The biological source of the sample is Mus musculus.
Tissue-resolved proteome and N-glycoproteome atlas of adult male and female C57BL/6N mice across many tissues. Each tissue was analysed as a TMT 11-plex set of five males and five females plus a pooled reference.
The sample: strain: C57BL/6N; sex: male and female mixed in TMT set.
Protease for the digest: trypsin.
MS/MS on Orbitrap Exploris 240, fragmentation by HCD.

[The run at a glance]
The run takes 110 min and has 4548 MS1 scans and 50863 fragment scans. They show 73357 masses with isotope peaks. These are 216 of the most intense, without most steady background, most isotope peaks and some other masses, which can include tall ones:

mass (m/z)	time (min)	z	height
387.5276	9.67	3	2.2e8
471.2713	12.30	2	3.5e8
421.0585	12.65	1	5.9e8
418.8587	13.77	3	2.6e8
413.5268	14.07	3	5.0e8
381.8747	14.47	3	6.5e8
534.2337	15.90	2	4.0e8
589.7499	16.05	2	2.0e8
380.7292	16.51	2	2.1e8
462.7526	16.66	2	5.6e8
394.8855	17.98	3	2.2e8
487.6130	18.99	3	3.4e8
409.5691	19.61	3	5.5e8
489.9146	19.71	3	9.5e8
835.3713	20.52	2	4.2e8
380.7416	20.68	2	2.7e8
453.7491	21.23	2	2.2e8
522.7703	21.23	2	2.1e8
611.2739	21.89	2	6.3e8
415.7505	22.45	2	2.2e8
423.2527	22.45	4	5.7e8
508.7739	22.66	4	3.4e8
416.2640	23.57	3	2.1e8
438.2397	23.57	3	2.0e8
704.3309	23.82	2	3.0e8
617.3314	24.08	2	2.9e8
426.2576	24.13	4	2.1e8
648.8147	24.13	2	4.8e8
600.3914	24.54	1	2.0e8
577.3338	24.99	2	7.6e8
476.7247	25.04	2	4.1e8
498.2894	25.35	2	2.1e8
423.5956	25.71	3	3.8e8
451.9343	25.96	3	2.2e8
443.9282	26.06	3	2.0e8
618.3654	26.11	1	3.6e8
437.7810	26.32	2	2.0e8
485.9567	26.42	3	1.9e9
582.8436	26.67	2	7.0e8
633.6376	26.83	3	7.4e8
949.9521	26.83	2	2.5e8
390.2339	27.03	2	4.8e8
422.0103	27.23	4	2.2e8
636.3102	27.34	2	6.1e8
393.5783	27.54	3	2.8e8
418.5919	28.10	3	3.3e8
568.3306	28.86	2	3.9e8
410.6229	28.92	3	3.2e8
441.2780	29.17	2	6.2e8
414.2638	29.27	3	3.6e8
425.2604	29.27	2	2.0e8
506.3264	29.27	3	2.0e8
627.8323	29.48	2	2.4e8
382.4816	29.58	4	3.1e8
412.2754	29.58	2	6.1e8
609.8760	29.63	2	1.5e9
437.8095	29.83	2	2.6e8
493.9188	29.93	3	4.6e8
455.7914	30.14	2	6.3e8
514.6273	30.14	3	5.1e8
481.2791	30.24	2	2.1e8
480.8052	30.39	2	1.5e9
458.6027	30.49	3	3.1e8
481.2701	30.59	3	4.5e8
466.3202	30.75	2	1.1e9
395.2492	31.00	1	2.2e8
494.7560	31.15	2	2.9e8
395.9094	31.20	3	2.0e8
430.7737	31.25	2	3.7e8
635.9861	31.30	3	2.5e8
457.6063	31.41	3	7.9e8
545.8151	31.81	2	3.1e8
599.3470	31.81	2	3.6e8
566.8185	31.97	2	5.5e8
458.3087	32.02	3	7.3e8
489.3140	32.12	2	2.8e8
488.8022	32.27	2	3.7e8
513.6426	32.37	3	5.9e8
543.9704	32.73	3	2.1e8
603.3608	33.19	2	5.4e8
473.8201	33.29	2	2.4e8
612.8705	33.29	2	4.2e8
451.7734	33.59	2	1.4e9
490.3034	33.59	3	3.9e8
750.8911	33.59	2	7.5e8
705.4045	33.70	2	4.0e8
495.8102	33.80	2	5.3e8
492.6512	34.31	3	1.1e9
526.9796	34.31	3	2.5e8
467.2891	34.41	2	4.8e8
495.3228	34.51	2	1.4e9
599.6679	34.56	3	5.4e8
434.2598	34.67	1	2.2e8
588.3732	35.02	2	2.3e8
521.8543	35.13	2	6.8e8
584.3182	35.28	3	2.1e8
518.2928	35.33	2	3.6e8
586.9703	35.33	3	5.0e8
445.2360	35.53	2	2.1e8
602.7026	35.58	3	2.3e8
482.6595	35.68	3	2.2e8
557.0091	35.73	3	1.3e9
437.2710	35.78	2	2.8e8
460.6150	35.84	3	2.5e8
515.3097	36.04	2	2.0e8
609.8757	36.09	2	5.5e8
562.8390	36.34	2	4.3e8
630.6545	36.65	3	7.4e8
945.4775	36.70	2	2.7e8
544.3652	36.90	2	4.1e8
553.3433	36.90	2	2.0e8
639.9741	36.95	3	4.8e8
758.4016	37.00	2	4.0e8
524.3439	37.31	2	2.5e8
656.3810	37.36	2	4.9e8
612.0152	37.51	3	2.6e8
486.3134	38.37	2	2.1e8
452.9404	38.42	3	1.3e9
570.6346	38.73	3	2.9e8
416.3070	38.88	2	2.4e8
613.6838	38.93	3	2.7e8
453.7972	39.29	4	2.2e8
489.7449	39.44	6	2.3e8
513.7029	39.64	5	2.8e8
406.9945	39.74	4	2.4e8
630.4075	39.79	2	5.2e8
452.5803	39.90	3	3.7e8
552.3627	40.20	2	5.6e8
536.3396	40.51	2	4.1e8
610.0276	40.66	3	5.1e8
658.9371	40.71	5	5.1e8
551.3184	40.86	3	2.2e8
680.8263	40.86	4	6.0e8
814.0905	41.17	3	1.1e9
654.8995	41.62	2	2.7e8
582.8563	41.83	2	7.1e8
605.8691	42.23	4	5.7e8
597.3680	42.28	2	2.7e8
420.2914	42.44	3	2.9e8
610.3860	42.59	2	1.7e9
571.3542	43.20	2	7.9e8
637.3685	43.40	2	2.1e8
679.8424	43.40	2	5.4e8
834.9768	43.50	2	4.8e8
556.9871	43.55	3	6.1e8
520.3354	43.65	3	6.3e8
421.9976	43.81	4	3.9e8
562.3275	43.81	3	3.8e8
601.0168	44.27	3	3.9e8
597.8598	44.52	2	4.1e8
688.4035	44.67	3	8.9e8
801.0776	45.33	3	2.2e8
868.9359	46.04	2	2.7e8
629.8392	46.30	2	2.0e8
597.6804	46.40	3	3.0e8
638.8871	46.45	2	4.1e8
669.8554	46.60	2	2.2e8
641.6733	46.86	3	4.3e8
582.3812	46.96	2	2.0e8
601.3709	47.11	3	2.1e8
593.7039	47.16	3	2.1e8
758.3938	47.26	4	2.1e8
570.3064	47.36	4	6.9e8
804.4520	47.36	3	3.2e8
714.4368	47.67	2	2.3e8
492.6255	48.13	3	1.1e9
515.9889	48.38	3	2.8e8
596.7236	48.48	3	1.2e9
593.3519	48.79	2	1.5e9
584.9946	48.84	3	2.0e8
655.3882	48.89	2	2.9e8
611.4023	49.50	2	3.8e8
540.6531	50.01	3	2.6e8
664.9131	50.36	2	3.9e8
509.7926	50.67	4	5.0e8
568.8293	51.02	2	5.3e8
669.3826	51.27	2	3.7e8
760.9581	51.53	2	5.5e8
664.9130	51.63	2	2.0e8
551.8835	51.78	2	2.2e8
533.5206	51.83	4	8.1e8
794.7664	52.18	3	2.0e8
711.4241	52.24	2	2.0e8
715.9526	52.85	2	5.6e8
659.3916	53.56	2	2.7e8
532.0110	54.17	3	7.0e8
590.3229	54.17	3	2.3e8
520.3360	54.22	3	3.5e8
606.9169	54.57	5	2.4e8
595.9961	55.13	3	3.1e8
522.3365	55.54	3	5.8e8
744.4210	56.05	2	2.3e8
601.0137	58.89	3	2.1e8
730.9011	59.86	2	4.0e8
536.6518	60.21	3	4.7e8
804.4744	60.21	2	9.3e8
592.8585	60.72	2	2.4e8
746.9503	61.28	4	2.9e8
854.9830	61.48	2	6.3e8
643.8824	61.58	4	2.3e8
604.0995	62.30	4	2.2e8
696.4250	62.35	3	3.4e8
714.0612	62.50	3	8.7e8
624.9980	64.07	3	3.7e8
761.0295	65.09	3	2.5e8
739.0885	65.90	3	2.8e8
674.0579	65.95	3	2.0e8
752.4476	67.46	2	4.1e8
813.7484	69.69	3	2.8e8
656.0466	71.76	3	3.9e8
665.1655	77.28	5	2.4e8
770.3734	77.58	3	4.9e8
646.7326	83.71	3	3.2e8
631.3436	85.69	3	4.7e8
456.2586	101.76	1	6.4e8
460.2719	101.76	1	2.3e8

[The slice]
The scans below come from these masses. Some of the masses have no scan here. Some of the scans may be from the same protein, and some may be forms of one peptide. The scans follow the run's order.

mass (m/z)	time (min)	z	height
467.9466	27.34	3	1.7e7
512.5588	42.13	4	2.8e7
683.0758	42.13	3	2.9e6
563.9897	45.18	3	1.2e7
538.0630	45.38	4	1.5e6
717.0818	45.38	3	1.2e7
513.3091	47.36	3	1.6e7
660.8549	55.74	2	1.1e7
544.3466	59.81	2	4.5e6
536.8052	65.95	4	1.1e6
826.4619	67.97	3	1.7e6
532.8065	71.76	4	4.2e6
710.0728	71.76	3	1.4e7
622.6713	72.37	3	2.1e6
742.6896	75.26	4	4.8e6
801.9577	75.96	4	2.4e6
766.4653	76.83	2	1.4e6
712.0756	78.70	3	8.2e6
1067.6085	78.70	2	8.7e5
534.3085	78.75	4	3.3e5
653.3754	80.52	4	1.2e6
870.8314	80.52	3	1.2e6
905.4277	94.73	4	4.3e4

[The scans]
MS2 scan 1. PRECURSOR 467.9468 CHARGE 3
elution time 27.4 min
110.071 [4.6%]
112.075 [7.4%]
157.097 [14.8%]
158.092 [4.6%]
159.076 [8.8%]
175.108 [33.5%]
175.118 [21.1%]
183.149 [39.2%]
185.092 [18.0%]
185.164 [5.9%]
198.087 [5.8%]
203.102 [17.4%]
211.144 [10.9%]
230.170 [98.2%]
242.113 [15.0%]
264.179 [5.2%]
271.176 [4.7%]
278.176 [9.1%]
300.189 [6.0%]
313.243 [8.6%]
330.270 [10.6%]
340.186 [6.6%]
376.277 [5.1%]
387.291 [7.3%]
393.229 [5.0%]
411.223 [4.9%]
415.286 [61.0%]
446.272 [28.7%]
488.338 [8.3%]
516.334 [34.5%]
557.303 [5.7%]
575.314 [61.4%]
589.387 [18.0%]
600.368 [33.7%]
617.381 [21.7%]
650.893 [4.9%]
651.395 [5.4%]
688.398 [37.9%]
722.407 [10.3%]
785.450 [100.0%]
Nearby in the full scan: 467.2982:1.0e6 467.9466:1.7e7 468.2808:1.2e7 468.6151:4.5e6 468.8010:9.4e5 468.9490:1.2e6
Interpretation: TTGK(+229.16)PIEASIR
Certainty: 99%
Protein: Annexin A6 (Anxa6, P14824)
Fragment assignments: 175.118 -> y1, 446.272 -> y4, 575.314 -> y5, 688.398 -> y6, 785.450 -> y7, 393.229 -> y7^2, 600.368 -> y9^2, 650.893 -> y10^2, 203.102 -> b2, 617.381 -> b4, 158.092 -> y1-NH3, 271.176 -> y2-NH3, 557.303 -> y5-H2O, 185.092 -> b2-H2O, 242.113 -> b3-H2O, 300.189 -> b4-H2O^2, 175.108 -> a2, 589.387 -> a4, 159.076 -> internal-TG, 183.149 -> internal-PI-CO, 211.144 -> internal-PI, 340.186 -> internal-PIE, 387.291 -> internal-GK(+229.16)-CO, 411.223 -> internal-PIEA, 415.286 -> internal-GK(+229.16), 516.334 -> internal-TGK(+229.16), 230.170 -> whole tag, 651.395 -> y10^2 M+1

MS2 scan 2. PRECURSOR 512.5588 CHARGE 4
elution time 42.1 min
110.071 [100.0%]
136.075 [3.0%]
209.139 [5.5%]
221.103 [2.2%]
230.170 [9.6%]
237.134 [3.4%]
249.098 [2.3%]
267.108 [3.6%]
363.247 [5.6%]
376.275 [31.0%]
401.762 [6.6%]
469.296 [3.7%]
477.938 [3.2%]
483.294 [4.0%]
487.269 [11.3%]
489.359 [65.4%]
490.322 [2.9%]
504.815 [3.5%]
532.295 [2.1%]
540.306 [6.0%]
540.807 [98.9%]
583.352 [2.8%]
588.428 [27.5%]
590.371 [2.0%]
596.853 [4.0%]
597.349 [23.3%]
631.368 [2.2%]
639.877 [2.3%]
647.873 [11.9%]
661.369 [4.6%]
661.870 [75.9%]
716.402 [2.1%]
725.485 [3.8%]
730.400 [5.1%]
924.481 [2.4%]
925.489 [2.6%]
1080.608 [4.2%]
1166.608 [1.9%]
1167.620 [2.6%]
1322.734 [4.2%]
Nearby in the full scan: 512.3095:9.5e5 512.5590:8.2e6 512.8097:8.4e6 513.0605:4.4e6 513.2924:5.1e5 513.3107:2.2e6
Interpretation: (+229.16)-K(+229.16)TNYDIEHVIK(+229.16)
Certainty: 99%
Protein: Annexin A6 (Anxa6, P14824)
Fragment assignments: 376.275 -> y1, 489.359 -> y2, 588.428 -> y3, 725.485 -> y4, 363.247 -> y4^2, 401.762 -> b3^2, 483.294 -> b4^2, 1080.608 -> b5, 540.807 -> b5^2, 597.349 -> b6^2, 1322.734 -> b7, 661.870 -> b7^2, 730.400 -> b8^2, 487.269 -> b8^3, 532.295 -> b5-NH3^2, 209.139 -> internal-HV-CO, 237.134 -> internal-HV, 249.098 -> internal-EH-H2O, 267.108 -> internal-EH, 110.071 -> immonium H, 136.075 -> immonium Y, 230.170 -> whole tag

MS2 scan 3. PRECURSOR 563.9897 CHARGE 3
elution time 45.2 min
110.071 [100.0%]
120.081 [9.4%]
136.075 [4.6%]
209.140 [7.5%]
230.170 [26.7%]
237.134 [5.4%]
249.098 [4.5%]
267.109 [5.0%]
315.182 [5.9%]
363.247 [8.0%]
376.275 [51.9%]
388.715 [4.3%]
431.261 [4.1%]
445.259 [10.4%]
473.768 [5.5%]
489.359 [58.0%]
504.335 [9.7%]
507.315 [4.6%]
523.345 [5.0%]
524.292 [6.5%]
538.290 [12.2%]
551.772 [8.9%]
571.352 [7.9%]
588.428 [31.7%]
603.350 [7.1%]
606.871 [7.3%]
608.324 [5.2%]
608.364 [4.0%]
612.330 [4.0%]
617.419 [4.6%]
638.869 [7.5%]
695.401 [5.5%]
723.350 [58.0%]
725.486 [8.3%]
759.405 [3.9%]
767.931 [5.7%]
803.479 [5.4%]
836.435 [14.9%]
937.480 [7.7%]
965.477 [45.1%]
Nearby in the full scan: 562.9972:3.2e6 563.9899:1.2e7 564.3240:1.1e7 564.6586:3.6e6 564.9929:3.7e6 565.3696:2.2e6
Relative to scan 2, this peptide measures about 357.26 Da lighter. Recurring here: scan 2's y1, y2, y3, y4 and y4^2. Moved by the same mass, divided by the ion's charge: scan 2's b5 to 723.350 (b4 here), b7 to 965.477 (b6 here), b8^2 to 551.772 (b7^2 here).
Interpretation: (+229.16)-TNYDIEHVIK(+229.16)
Certainty: 99%
Protein: Annexin A6 (Anxa6, P14824)
Fragment assignments: 376.275 -> y1, 489.359 -> y2, 588.428 -> y3, 725.486 -> y4, 363.247 -> y4^2, 445.259 -> b2, 608.324 -> b3, 723.350 -> b4, 836.435 -> b5, 965.477 -> b6, 551.772 -> b7^2, 937.480 -> a6, 209.140 -> internal-HV-CO, 237.134 -> internal-HV, 249.098 -> internal-EH-H2O, 267.109 -> internal-EH, 110.071 -> immonium H, 136.075 -> immonium Y, 230.170 -> whole tag

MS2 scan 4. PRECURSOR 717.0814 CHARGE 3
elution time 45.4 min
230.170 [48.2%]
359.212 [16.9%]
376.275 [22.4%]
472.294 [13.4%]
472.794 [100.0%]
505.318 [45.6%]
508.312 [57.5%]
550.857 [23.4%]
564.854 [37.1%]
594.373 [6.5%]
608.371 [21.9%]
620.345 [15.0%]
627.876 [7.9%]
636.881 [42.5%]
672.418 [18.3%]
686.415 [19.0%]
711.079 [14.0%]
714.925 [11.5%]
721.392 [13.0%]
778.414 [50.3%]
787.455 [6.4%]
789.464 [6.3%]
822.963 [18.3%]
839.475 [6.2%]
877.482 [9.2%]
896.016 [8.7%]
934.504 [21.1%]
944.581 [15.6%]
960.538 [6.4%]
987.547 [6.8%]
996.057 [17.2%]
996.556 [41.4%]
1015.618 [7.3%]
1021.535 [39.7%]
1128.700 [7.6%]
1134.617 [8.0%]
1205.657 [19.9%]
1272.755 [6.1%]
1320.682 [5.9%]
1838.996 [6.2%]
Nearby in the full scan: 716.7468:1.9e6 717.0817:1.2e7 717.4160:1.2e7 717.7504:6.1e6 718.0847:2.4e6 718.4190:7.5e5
Interpretation: (+229.16)-EIK(+229.16)DAISGVGTDEK(+229.16)
Certainty: 99%
Protein: Annexin A6 (Anxa6, P14824)
Fragment assignments: 376.275 -> y1, 505.318 -> y2, 620.345 -> y3, 721.392 -> y4, 778.414 -> y5, 877.482 -> y6, 934.504 -> y7, 1021.535 -> y8, 1134.617 -> y9, 1205.657 -> y10, 1320.682 -> y11, 839.475 -> y12^2, 896.016 -> y13^2, 359.212 -> b1, 472.294 -> b2, 944.581 -> b4, 472.794 -> b4^2, 1015.618 -> b5, 508.312 -> b5^2, 1128.700 -> b6, 564.854 -> b6^2, 608.371 -> b7^2, 1272.755 -> b8, 636.881 -> b8^2, 686.415 -> b9^2, 714.925 -> b10^2, 822.963 -> b12^2, 627.876 -> b8-H2O^2, 711.079 -> precursor-H2O^3, 230.170 -> whole tag

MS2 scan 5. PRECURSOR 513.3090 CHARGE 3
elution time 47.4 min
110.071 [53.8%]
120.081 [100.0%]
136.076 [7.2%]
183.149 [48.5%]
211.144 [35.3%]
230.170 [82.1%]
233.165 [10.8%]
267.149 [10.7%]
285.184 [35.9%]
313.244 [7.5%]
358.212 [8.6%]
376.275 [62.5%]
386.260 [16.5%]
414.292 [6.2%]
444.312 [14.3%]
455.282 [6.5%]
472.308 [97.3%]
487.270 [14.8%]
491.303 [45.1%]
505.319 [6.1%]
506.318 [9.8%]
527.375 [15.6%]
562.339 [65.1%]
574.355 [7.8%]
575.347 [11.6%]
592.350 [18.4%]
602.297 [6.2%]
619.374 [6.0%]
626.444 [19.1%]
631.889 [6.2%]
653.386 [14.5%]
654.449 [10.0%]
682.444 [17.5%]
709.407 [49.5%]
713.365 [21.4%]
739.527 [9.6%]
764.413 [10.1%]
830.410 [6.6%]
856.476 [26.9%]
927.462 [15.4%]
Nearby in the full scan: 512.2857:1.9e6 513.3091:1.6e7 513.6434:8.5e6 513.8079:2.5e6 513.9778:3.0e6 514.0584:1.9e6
Interpretation: NK(+229.16)PLFFADK(+229.16)
Certainty: 99%
Protein: Annexin A6 (Anxa6, P14824)
Fragment assignments: 376.275 -> y1, 491.303 -> y2, 562.339 -> y3, 709.407 -> y4, 856.476 -> y5, 472.308 -> b2, 285.184 -> b3^2, 682.444 -> b4, 455.282 -> b2-NH3, 444.312 -> a2, 654.449 -> a4, 183.149 -> internal-PL-CO, 211.144 -> internal-PL, 358.212 -> internal-PLF, 120.081 -> immonium F, 230.170 -> whole tag

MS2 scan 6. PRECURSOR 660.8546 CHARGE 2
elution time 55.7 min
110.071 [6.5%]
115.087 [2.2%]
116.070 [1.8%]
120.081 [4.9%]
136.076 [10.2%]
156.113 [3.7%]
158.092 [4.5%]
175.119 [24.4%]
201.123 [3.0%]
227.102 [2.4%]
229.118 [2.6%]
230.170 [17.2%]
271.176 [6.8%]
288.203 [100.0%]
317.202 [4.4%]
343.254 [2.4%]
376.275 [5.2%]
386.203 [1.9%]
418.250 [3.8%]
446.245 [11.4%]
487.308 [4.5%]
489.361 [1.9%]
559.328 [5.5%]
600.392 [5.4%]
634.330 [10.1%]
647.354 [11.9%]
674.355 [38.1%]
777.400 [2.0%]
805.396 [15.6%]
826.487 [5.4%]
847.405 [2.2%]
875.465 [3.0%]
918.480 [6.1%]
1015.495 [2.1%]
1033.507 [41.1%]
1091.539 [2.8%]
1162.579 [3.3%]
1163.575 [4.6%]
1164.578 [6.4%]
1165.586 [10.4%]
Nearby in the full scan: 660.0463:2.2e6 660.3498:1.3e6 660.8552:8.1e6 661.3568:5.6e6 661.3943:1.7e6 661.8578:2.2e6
Interpretation: (+229.16)-SELDMLDIR
Certainty: 99%
Protein: Annexin A6 (Anxa6, P14824)
Fragment assignments: 175.119 -> y1, 288.203 -> y2, 647.354 -> y5, 875.465 -> y7, 317.202 -> b1, 446.245 -> b2, 559.328 -> b3, 674.355 -> b4, 805.396 -> b5, 918.480 -> b6, 1033.507 -> b7, 158.092 -> y1-NH3, 271.176 -> y2-NH3, 386.203 -> y3-NH3, 1015.495 -> b7-H2O, 418.250 -> a2, 777.400 -> a5, 201.123 -> internal-LD-CO, 229.118 -> internal-LD, 230.170 -> whole tag

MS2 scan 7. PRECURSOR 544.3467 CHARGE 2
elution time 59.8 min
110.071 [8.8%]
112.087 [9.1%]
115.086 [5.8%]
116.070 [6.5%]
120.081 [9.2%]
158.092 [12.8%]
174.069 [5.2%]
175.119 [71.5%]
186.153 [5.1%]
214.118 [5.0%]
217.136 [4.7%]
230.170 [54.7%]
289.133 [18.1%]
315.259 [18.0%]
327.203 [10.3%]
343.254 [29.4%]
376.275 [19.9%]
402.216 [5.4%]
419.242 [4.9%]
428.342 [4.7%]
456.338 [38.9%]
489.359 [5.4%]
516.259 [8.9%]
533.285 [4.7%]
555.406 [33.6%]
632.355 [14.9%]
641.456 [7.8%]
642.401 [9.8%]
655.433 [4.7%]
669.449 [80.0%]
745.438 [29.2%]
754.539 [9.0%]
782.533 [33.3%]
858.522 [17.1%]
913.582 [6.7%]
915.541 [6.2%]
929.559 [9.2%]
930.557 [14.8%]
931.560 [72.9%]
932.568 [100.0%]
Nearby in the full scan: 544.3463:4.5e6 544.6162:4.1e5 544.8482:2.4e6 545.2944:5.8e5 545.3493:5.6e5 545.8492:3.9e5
Interpretation: (+229.16)-LIVNLMR
Certainty: 98%
Protein: Annexin A6 (Anxa6, P14824)
Fragment assignments: 175.119 -> y1, 419.242 -> y3, 533.285 -> y4, 632.355 -> y5, 745.438 -> y6, 343.254 -> b1, 456.338 -> b2, 555.406 -> b3, 669.449 -> b4, 782.533 -> b5, 913.582 -> b6, 158.092 -> y1-NH3, 289.133 -> y2-NH3, 402.216 -> y3-NH3, 516.259 -> y4-NH3, 315.259 -> a1, 428.342 -> a2, 641.456 -> a4, 754.539 -> a5, 214.118 -> internal-VN, 327.203 -> internal-IVN, 112.087 -> immonium R-NH3, 230.170 -> whole tag

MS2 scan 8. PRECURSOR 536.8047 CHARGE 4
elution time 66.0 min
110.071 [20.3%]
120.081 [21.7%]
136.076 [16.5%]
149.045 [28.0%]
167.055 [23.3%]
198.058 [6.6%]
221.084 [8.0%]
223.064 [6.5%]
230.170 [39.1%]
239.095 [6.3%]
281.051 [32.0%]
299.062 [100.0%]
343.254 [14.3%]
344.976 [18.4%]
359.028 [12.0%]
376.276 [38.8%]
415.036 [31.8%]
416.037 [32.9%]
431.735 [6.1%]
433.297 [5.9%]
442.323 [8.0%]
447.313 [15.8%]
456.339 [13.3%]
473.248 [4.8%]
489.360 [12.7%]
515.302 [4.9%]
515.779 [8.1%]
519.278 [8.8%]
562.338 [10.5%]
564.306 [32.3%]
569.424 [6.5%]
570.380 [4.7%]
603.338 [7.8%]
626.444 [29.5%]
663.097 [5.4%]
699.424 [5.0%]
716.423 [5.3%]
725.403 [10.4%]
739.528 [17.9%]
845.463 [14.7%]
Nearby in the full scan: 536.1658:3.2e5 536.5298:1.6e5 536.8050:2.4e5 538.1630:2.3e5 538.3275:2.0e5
Interpretation: (+229.16)-LILGLMM(+15.99)PPAHYDAK(+229.16)
Certainty: 55%
Alternatives: (+229.16)-LILGLM(+15.99)MPPAHYDAK(+229.16) [45%]
Protein: Annexin A6 (Anxa6, P14824)
Fragment assignments, taking the likeliest candidate: 376.276 -> y1, 447.313 -> y2, 562.338 -> y3, 725.403 -> y4, 431.735 -> y5^2, 515.779 -> y7^2, 564.306 -> y8^2, 343.254 -> b1, 456.339 -> b2, 569.424 -> b3, 626.444 -> b4, 739.528 -> b5, 110.071 -> immonium H, 136.076 -> immonium Y, 230.170 -> whole tag

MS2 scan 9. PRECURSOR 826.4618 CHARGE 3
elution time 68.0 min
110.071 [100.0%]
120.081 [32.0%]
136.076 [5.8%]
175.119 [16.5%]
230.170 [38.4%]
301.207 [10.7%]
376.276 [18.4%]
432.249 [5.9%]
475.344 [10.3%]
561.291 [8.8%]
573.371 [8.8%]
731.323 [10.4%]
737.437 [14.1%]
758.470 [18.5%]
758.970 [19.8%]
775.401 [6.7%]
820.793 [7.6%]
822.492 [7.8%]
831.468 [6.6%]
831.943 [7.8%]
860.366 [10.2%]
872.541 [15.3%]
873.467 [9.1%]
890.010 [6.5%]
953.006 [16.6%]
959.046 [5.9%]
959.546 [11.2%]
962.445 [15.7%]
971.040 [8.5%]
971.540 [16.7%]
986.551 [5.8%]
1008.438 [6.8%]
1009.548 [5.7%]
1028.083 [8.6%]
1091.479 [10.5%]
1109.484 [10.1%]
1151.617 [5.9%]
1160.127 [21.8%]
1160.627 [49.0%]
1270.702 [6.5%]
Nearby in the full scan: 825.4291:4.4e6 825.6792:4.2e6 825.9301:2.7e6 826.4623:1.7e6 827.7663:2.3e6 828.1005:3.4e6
Interpretation: (+229.16)-AMEGAGTDEK(+229.16)TLIEILATR
Certainty: 99%
Protein: Annexin A6 (Anxa6, P14824)
Fragment assignments: 175.119 -> y1, 573.371 -> y5, 758.470 -> y11^2, 959.046 -> y16^2, 301.207 -> b1, 432.249 -> b2, 561.291 -> b3, 962.445 -> b8, 1091.479 -> b9, 775.401 -> b11^2, 831.943 -> b12^2, 953.006 -> b14^2, 1009.548 -> b15^2, 820.793 -> precursor-NH3^3, 230.170 -> whole tag, 758.970 -> y11^2 M+1, 959.546 -> y16^2 M+1

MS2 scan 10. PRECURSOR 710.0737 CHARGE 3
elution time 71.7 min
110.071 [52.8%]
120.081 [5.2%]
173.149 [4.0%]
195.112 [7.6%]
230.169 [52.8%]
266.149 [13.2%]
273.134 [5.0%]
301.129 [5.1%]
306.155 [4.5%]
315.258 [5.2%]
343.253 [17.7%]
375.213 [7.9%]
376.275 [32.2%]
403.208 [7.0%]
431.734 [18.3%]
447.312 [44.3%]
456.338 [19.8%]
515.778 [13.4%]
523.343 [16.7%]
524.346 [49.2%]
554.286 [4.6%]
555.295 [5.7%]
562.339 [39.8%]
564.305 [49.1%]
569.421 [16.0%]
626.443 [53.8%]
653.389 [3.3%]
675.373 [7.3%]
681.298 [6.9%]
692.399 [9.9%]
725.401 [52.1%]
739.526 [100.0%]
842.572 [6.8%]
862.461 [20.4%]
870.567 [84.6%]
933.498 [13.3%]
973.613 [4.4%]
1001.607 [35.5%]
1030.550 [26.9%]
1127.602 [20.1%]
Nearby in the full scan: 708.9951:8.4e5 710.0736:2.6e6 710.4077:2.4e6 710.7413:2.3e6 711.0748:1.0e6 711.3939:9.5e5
Interpretation: (+229.16)-LILGLMMPPAHYDAK(+229.16)
Certainty: 99%
Protein: Annexin A6 (Anxa6, P14824)
Fragment assignments: 376.275 -> y1, 447.312 -> y2, 562.339 -> y3, 725.401 -> y4, 862.461 -> y5, 431.734 -> y5^2, 933.498 -> y6, 1030.550 -> y7, 515.778 -> y7^2, 1127.602 -> y8, 564.305 -> y8^2, 343.253 -> b1, 456.338 -> b2, 569.421 -> b3, 626.443 -> b4, 739.526 -> b5, 870.567 -> b6, 1001.607 -> b7, 555.295 -> y8-H2O^2, 315.258 -> a1, 842.572 -> a6, 973.613 -> a7, 195.112 -> internal-PP, 266.149 -> internal-PPA, 273.134 -> internal-HY-CO, 301.129 -> internal-HY, 306.155 -> internal-PAH, 403.208 -> internal-PPAH, 681.298 -> internal-PPAHYD, 110.071 -> immonium H, 230.169 -> whole tag

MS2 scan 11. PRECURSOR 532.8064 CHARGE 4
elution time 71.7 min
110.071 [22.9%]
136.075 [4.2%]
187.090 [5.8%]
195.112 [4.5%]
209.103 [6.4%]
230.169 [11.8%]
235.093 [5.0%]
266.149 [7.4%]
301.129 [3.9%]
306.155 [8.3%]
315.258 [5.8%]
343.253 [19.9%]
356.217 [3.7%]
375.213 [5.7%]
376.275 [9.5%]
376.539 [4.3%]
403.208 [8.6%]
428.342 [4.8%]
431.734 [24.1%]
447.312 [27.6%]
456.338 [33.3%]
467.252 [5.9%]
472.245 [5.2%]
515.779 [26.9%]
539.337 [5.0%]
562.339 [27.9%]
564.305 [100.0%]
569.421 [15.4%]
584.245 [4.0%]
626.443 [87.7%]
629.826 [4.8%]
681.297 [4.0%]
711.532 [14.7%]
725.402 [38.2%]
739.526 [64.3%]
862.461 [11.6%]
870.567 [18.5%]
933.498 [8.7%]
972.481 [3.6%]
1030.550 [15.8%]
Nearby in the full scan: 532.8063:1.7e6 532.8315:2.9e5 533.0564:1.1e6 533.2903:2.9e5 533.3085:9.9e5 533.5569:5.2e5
The same neutral mass as scan 10, at another charge and at about the same time. The peaks in common include scan 10's y3, y4, y5, y5^2, y6, y7, y7^2 and y8^2.
Interpretation: (+229.16)-LILGLMMPPAHYDAK(+229.16)
Certainty: 99%
Protein: Annexin A6 (Anxa6, P14824)
Fragment assignments: 376.275 -> y1, 447.312 -> y2, 562.339 -> y3, 725.402 -> y4, 862.461 -> y5, 431.734 -> y5^2, 933.498 -> y6, 467.252 -> y6^2, 1030.550 -> y7, 515.779 -> y7^2, 564.305 -> y8^2, 376.539 -> y8^3, 629.826 -> y9^2, 343.253 -> b1, 456.338 -> b2, 569.421 -> b3, 626.443 -> b4, 739.526 -> b5, 870.567 -> b6, 315.258 -> a1, 428.342 -> a2, 711.532 -> a5, 195.112 -> internal-PP, 209.103 -> internal-AH, 266.149 -> internal-PPA, 301.129 -> internal-HY, 306.155 -> internal-PAH, 403.208 -> internal-PPAH, 584.245 -> internal-PAHYD, 681.297 -> internal-PPAHYD, 110.071 -> immonium H, 136.075 -> immonium Y, 230.169 -> whole tag

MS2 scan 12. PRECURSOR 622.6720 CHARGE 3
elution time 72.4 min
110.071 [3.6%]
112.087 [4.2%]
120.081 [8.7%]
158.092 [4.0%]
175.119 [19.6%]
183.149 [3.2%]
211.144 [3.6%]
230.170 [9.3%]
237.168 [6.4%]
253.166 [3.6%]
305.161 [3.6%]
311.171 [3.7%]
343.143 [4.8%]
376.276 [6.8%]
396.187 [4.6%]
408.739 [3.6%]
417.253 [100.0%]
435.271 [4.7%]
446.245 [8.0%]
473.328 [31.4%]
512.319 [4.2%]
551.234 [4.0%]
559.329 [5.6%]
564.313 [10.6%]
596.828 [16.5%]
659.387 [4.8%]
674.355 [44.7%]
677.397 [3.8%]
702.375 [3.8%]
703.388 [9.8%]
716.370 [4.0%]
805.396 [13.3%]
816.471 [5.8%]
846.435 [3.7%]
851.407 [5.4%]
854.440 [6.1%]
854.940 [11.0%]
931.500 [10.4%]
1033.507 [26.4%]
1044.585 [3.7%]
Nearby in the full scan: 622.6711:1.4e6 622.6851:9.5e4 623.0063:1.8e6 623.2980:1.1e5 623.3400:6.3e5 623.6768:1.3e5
Relative to scan 6, this peptide measures about 545.30 Da heavier. The peaks in common include scan 6's b2, b3, b4, b5, b7 and y1.
Interpretation: (+229.16)-SELDMLDIREIFR
Certainty: 99%
Protein: Annexin A6 (Anxa6, P14824)
Fragment assignments: 175.119 -> y1, 435.271 -> y3, 564.313 -> y4, 417.253 -> y6^2, 596.828 -> y9^2, 446.245 -> b2, 559.329 -> b3, 674.355 -> b4, 805.396 -> b5, 1033.507 -> b7, 716.370 -> b10^2, 158.092 -> y1-NH3, 305.161 -> y2-NH3, 703.388 -> y5-NH3, 816.471 -> y6-NH3, 408.739 -> y6-NH3^2, 931.500 -> y7-NH3, 1044.585 -> y8-NH3, 702.375 -> y11-NH3^2, 512.319 -> internal-IREI, 112.087 -> immonium R-NH3, 120.081 -> immonium F, 230.170 -> whole tag

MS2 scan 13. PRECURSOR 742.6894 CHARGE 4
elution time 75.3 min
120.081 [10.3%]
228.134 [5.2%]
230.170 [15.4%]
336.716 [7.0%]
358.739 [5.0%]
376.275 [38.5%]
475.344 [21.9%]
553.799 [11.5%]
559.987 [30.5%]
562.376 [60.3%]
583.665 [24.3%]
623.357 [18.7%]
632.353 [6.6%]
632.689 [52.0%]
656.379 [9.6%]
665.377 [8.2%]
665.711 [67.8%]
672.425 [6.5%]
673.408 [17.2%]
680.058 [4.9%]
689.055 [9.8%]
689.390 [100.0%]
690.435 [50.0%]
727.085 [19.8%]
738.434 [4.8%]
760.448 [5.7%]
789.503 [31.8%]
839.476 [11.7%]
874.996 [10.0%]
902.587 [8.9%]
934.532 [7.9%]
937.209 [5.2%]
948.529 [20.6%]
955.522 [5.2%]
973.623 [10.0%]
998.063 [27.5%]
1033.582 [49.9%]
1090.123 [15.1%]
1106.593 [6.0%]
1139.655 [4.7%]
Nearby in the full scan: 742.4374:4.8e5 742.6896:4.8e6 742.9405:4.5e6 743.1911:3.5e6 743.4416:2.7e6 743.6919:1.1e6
Interpretation: (+229.16)-K(+229.16)EMSGDVK(+229.16)DAFVAIVQSVK(+229.16)
Certainty: 99%
Protein: Annexin A6 (Anxa6, P14824)
Fragment assignments: 376.275 -> y1, 475.344 -> y2, 562.376 -> y3, 690.435 -> y4, 789.503 -> y5, 902.587 -> y6, 973.623 -> y7, 358.739 -> b2^2, 1106.593 -> b6, 553.799 -> b6^2, 839.476 -> b9^2, 559.987 -> b9^3, 874.996 -> b10^2, 583.665 -> b10^3, 948.529 -> b11^2, 632.689 -> b11^3, 998.063 -> b12^2, 665.711 -> b12^3, 1033.582 -> b13^2, 689.390 -> b13^3, 1090.123 -> b14^2, 727.085 -> b14^3, 1139.655 -> b15^2, 672.425 -> y4-H2O, 673.408 -> y4-NH3, 336.716 -> y4-H2O^2, 738.434 -> precursor-NH3^4, 228.134 -> internal-VQ, 120.081 -> immonium F, 230.170 -> whole tag

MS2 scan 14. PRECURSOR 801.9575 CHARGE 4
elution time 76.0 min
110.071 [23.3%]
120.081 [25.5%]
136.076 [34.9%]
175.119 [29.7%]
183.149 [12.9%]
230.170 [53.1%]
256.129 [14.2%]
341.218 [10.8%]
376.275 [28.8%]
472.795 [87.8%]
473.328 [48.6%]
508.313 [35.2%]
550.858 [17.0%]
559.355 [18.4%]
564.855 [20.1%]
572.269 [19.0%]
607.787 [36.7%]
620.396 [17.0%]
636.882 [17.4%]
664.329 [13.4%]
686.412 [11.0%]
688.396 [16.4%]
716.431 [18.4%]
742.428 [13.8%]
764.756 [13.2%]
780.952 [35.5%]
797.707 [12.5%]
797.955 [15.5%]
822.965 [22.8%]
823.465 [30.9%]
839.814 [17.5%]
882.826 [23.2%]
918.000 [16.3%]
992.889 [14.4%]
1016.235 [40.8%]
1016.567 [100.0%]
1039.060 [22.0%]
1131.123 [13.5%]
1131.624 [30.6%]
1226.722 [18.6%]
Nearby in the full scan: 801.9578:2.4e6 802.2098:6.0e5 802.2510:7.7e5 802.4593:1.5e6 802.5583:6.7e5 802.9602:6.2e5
Relative to scan 4, this peptide measures about 1055.58 Da heavier. Shared peaks include scan 4's b4^2, b5^2, b6^2, b8^2, b9^2 and b12^2.
Interpretation: (+229.16)-EIK(+229.16)DAISGVGTDEK(+229.16)C(+57.02)LIEILASR
Certainty: 90%
Protein: Annexin A6 (Anxa6, P14824)
Fragment assignments: 175.119 -> y1, 559.355 -> y5, 688.396 -> y6, 716.431 -> y10^2, 780.952 -> y11^2, 1039.060 -> y17^2, 1131.123 -> y19^2, 472.795 -> b4^2, 508.313 -> b5^2, 564.855 -> b6^2, 636.882 -> b8^2, 686.412 -> b9^2, 822.965 -> b12^2, 839.814 -> b17^3, 882.826 -> b18^3, 797.707 -> precursor-NH3^4, 230.170 -> whole tag, 797.955 -> precursor-NH3^4 M+1, 823.465 -> b12^2 M+1, 1131.624 -> y19^2 M+1

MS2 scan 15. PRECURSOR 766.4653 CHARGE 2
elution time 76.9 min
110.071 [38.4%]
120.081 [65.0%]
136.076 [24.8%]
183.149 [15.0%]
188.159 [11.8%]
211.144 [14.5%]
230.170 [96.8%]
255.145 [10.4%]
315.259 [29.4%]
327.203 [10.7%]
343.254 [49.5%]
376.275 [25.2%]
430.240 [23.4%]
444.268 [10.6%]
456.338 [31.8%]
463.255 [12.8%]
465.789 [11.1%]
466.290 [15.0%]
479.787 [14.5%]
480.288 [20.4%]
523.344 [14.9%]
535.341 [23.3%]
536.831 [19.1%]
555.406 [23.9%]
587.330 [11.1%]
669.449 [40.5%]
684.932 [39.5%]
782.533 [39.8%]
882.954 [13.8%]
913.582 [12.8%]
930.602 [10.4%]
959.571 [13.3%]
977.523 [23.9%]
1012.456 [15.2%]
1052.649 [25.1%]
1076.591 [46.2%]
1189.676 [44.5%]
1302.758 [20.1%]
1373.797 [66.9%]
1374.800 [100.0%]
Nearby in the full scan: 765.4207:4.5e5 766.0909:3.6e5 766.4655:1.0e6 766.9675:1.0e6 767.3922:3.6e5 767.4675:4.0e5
Compared with scan 7, the neutral mass is about 444.24 Da heavier. The peaks in common include that scan's b1, b2, b3, b4 and b5. Moved by the same mass: scan 7's y4 to 977.523 (y8 here), y5 to 1076.591 (y9 here), y6 to 1189.676 (y10 here).
Interpretation: (+229.16)-LIVNLMRPLAY
Certainty: 99%
Protein: Annexin A6 (Anxa6, P14824)
Fragment assignments: 463.255 -> y4, 977.523 -> y8, 1076.591 -> y9, 1189.676 -> y10, 343.254 -> b1, 456.338 -> b2, 555.406 -> b3, 669.449 -> b4, 782.533 -> b5, 535.341 -> b7^2, 1052.649 -> b7-NH3, 315.259 -> a1, 327.203 -> internal-IVN, 136.076 -> immonium Y, 230.170 -> whole tag

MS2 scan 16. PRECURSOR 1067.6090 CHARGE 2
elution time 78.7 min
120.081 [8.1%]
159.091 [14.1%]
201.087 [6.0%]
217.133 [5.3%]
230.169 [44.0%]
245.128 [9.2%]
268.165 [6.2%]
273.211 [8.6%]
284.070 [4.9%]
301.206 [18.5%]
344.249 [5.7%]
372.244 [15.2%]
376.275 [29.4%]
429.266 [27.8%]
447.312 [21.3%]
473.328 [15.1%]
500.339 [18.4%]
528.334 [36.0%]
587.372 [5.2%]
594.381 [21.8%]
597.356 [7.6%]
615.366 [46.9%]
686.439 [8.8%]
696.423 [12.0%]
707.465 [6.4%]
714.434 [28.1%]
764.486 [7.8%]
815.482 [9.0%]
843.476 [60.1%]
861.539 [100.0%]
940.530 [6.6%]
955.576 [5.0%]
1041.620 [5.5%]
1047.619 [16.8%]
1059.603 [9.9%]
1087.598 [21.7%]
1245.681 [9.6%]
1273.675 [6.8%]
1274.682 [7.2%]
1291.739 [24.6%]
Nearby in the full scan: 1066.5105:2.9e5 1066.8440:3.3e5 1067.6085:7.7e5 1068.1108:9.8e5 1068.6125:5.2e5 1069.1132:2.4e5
Interpretation: (+229.16)-AAGVSVEPFWPGLFAK(+229.16)
Certainty: 99%
Protein: Large ribosomal subunit protein P1 (Rplp1, P47955)
Fragment assignments: 376.275 -> y1, 447.312 -> y2, 594.381 -> y3, 707.465 -> y4, 764.486 -> y5, 861.539 -> y6, 1047.619 -> y7, 1291.739 -> y9, 301.206 -> b1, 372.244 -> b2, 429.266 -> b3, 528.334 -> b4, 615.366 -> b5, 714.434 -> b6, 843.476 -> b7, 940.530 -> b8, 1087.598 -> b9, 1273.675 -> b10, 597.356 -> b5-H2O, 696.423 -> b6-H2O, 273.211 -> a1, 344.249 -> a2, 500.339 -> a4, 587.372 -> a5, 686.439 -> a6, 815.482 -> a7, 1059.603 -> a9, 1245.681 -> a10, 217.133 -> internal-PF-CO, 245.128 -> internal-PF, 268.165 -> internal-PGL, 120.081 -> immonium F, 159.091 -> immonium W, 230.169 -> whole tag, 1274.682 -> b10 M+1

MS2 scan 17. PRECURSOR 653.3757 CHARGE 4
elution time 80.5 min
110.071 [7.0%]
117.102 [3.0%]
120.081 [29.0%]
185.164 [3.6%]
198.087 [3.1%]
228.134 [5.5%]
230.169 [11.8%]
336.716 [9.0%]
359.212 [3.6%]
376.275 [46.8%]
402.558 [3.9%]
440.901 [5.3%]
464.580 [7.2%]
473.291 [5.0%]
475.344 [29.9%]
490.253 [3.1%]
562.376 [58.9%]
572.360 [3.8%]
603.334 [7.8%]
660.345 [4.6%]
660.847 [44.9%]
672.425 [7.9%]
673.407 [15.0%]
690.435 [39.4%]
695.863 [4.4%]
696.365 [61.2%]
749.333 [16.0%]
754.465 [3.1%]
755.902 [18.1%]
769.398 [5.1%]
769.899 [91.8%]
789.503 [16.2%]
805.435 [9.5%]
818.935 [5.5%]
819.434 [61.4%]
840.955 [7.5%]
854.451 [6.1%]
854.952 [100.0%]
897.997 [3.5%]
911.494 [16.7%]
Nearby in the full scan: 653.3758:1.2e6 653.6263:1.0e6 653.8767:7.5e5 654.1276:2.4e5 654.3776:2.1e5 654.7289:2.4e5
Relative to scan 13, the neutral mass is about 357.25 Da lighter. Shared peaks include scan 13's y1, y2, y3, y4 and y5. Moved by the same mass, divided by the ion's charge: that scan's b6 to 749.333 (b5 here), b9^2 to 660.847 (b8^2 here), b10^2 to 696.365 (b9^2 here), b11^2 to 769.899 (b10^2 here), b12^2 to 819.434 (b11^2 here).
Interpretation: (+229.16)-EMSGDVK(+229.16)DAFVAIVQSVK(+229.16)
Certainty: 99%
Protein: Annexin A6 (Anxa6, P14824)
Fragment assignments: 376.275 -> y1, 475.344 -> y2, 562.376 -> y3, 690.435 -> y4, 789.503 -> y5, 359.212 -> b1, 490.253 -> b2, 749.333 -> b5, 603.334 -> b7^2, 660.847 -> b8^2, 696.365 -> b9^2, 769.899 -> b10^2, 819.434 -> b11^2, 854.952 -> b12^2, 911.494 -> b13^2, 672.425 -> y4-H2O, 673.407 -> y4-NH3, 336.716 -> y4-H2O^2, 228.134 -> internal-VQ, 473.291 -> internal-K(+229.16)D, 572.360 -> internal-DVK(+229.16), 120.081 -> immonium F, 230.169 -> whole tag

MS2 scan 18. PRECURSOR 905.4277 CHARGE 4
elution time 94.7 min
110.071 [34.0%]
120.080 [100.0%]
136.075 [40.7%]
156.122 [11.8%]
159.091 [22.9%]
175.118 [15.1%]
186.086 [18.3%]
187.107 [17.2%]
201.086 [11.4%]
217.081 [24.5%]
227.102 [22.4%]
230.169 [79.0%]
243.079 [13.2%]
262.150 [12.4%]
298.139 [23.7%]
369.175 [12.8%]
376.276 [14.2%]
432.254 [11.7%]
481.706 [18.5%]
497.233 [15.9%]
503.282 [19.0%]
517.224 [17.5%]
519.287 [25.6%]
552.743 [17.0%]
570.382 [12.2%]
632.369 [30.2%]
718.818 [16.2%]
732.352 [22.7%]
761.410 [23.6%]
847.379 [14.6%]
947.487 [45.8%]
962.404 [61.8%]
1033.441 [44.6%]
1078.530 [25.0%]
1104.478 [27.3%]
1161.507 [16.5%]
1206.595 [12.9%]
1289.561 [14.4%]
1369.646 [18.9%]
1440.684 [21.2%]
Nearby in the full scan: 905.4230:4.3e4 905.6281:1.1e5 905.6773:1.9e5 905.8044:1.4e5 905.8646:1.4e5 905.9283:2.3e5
Interpretation: (+229.16)-LC(+57.02)GGDDDAAGQFFPEAAQVAYQMWELSAVSR
Certainty: 99%
Protein: Annexin A6 (Anxa6, P14824)
Fragment assignments: 175.118 -> y1, 262.150 -> y2, 432.254 -> y4, 519.287 -> y5, 632.369 -> y6, 761.410 -> y7, 947.487 -> y8, 1078.530 -> y9, 1206.595 -> y10, 1369.646 -> y11, 1440.684 -> y12, 503.282 -> b2, 732.352 -> b5, 847.379 -> b6, 962.404 -> b7, 1033.441 -> b8, 1104.478 -> b9, 1161.507 -> b10, 1289.561 -> b11, 186.086 -> internal-GQ, 187.107 -> internal-VS, 201.086 -> internal-EA, 227.102 -> internal-PE, 298.139 -> internal-PEA, 369.175 -> internal-PEAA, 497.233 -> internal-PEAAQ, 120.080 -> immonium F, 136.075 -> immonium Y, 159.091 -> immonium W, 230.169 -> whole tag

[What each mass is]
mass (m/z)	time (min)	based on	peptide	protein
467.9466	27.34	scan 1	TTGK(+229.16)PIEASIR	Anxa6
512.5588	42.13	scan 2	(+229.16)-K(+229.16)TNYDIEHVIK(+229.16)	Anxa6
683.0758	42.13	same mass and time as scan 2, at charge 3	(+229.16)-K(+229.16)TNYDIEHVIK(+229.16)	Anxa6
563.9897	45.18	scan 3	(+229.16)-TNYDIEHVIK(+229.16)	Anxa6
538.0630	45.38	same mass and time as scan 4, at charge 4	(+229.16)-EIK(+229.16)DAISGVGTDEK(+229.16)	Anxa6
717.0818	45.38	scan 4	(+229.16)-EIK(+229.16)DAISGVGTDEK(+229.16)	Anxa6
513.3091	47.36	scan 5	NK(+229.16)PLFFADK(+229.16)	Anxa6
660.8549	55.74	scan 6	(+229.16)-SELDMLDIR	Anxa6
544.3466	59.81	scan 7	(+229.16)-LIVNLMR	Anxa6
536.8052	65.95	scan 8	(+229.16)-LILGLMM(+15.99)PPAHYDAK(+229.16) (site uncertain)	Anxa6
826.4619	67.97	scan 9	(+229.16)-AMEGAGTDEK(+229.16)TLIEILATR	Anxa6
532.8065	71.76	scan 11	(+229.16)-LILGLMMPPAHYDAK(+229.16)	Anxa6
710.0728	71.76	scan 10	(+229.16)-LILGLMMPPAHYDAK(+229.16)	Anxa6
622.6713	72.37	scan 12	(+229.16)-SELDMLDIREIFR	Anxa6
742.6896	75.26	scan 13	(+229.16)-K(+229.16)EMSGDVK(+229.16)DAFVAIVQSVK(+229.16)	Anxa6
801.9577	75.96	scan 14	(+229.16)-EIK(+229.16)DAISGVGTDEK(+229.16)C(+57.02)LIEILASR	Anxa6
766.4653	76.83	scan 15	(+229.16)-LIVNLMRPLAY	Anxa6
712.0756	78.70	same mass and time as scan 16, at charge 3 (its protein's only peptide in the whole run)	(+229.16)-AAGVSVEPFWPGLFAK(+229.16)	Rplp1 (rests on one peptide)
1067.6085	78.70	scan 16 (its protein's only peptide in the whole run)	(+229.16)-AAGVSVEPFWPGLFAK(+229.16)	Rplp1 (rests on one peptide)
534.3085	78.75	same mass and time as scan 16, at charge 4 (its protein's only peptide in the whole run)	(+229.16)-AAGVSVEPFWPGLFAK(+229.16)	Rplp1 (rests on one peptide)
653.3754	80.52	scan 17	(+229.16)-EMSGDVK(+229.16)DAFVAIVQSVK(+229.16)	Anxa6
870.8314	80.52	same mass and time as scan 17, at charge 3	(+229.16)-EMSGDVK(+229.16)DAFVAIVQSVK(+229.16)	Anxa6
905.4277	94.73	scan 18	(+229.16)-LC(+57.02)GGDDDAAGQFFPEAAQVAYQMWELSAVSR	Anxa6

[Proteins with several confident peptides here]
- Scans 1, 2, 3, 4, 5, 6, 7, 8, 9, 10, 11, 12, 13, 14, 15, 17 and 18: 15 peptides of Annexin A6 (Anxa6, P14824). These scans cover residues 85-95, 100-122, 221-231, 282-294, 320-350, 428-442, 447-465 and 569-607 of its 673 residues.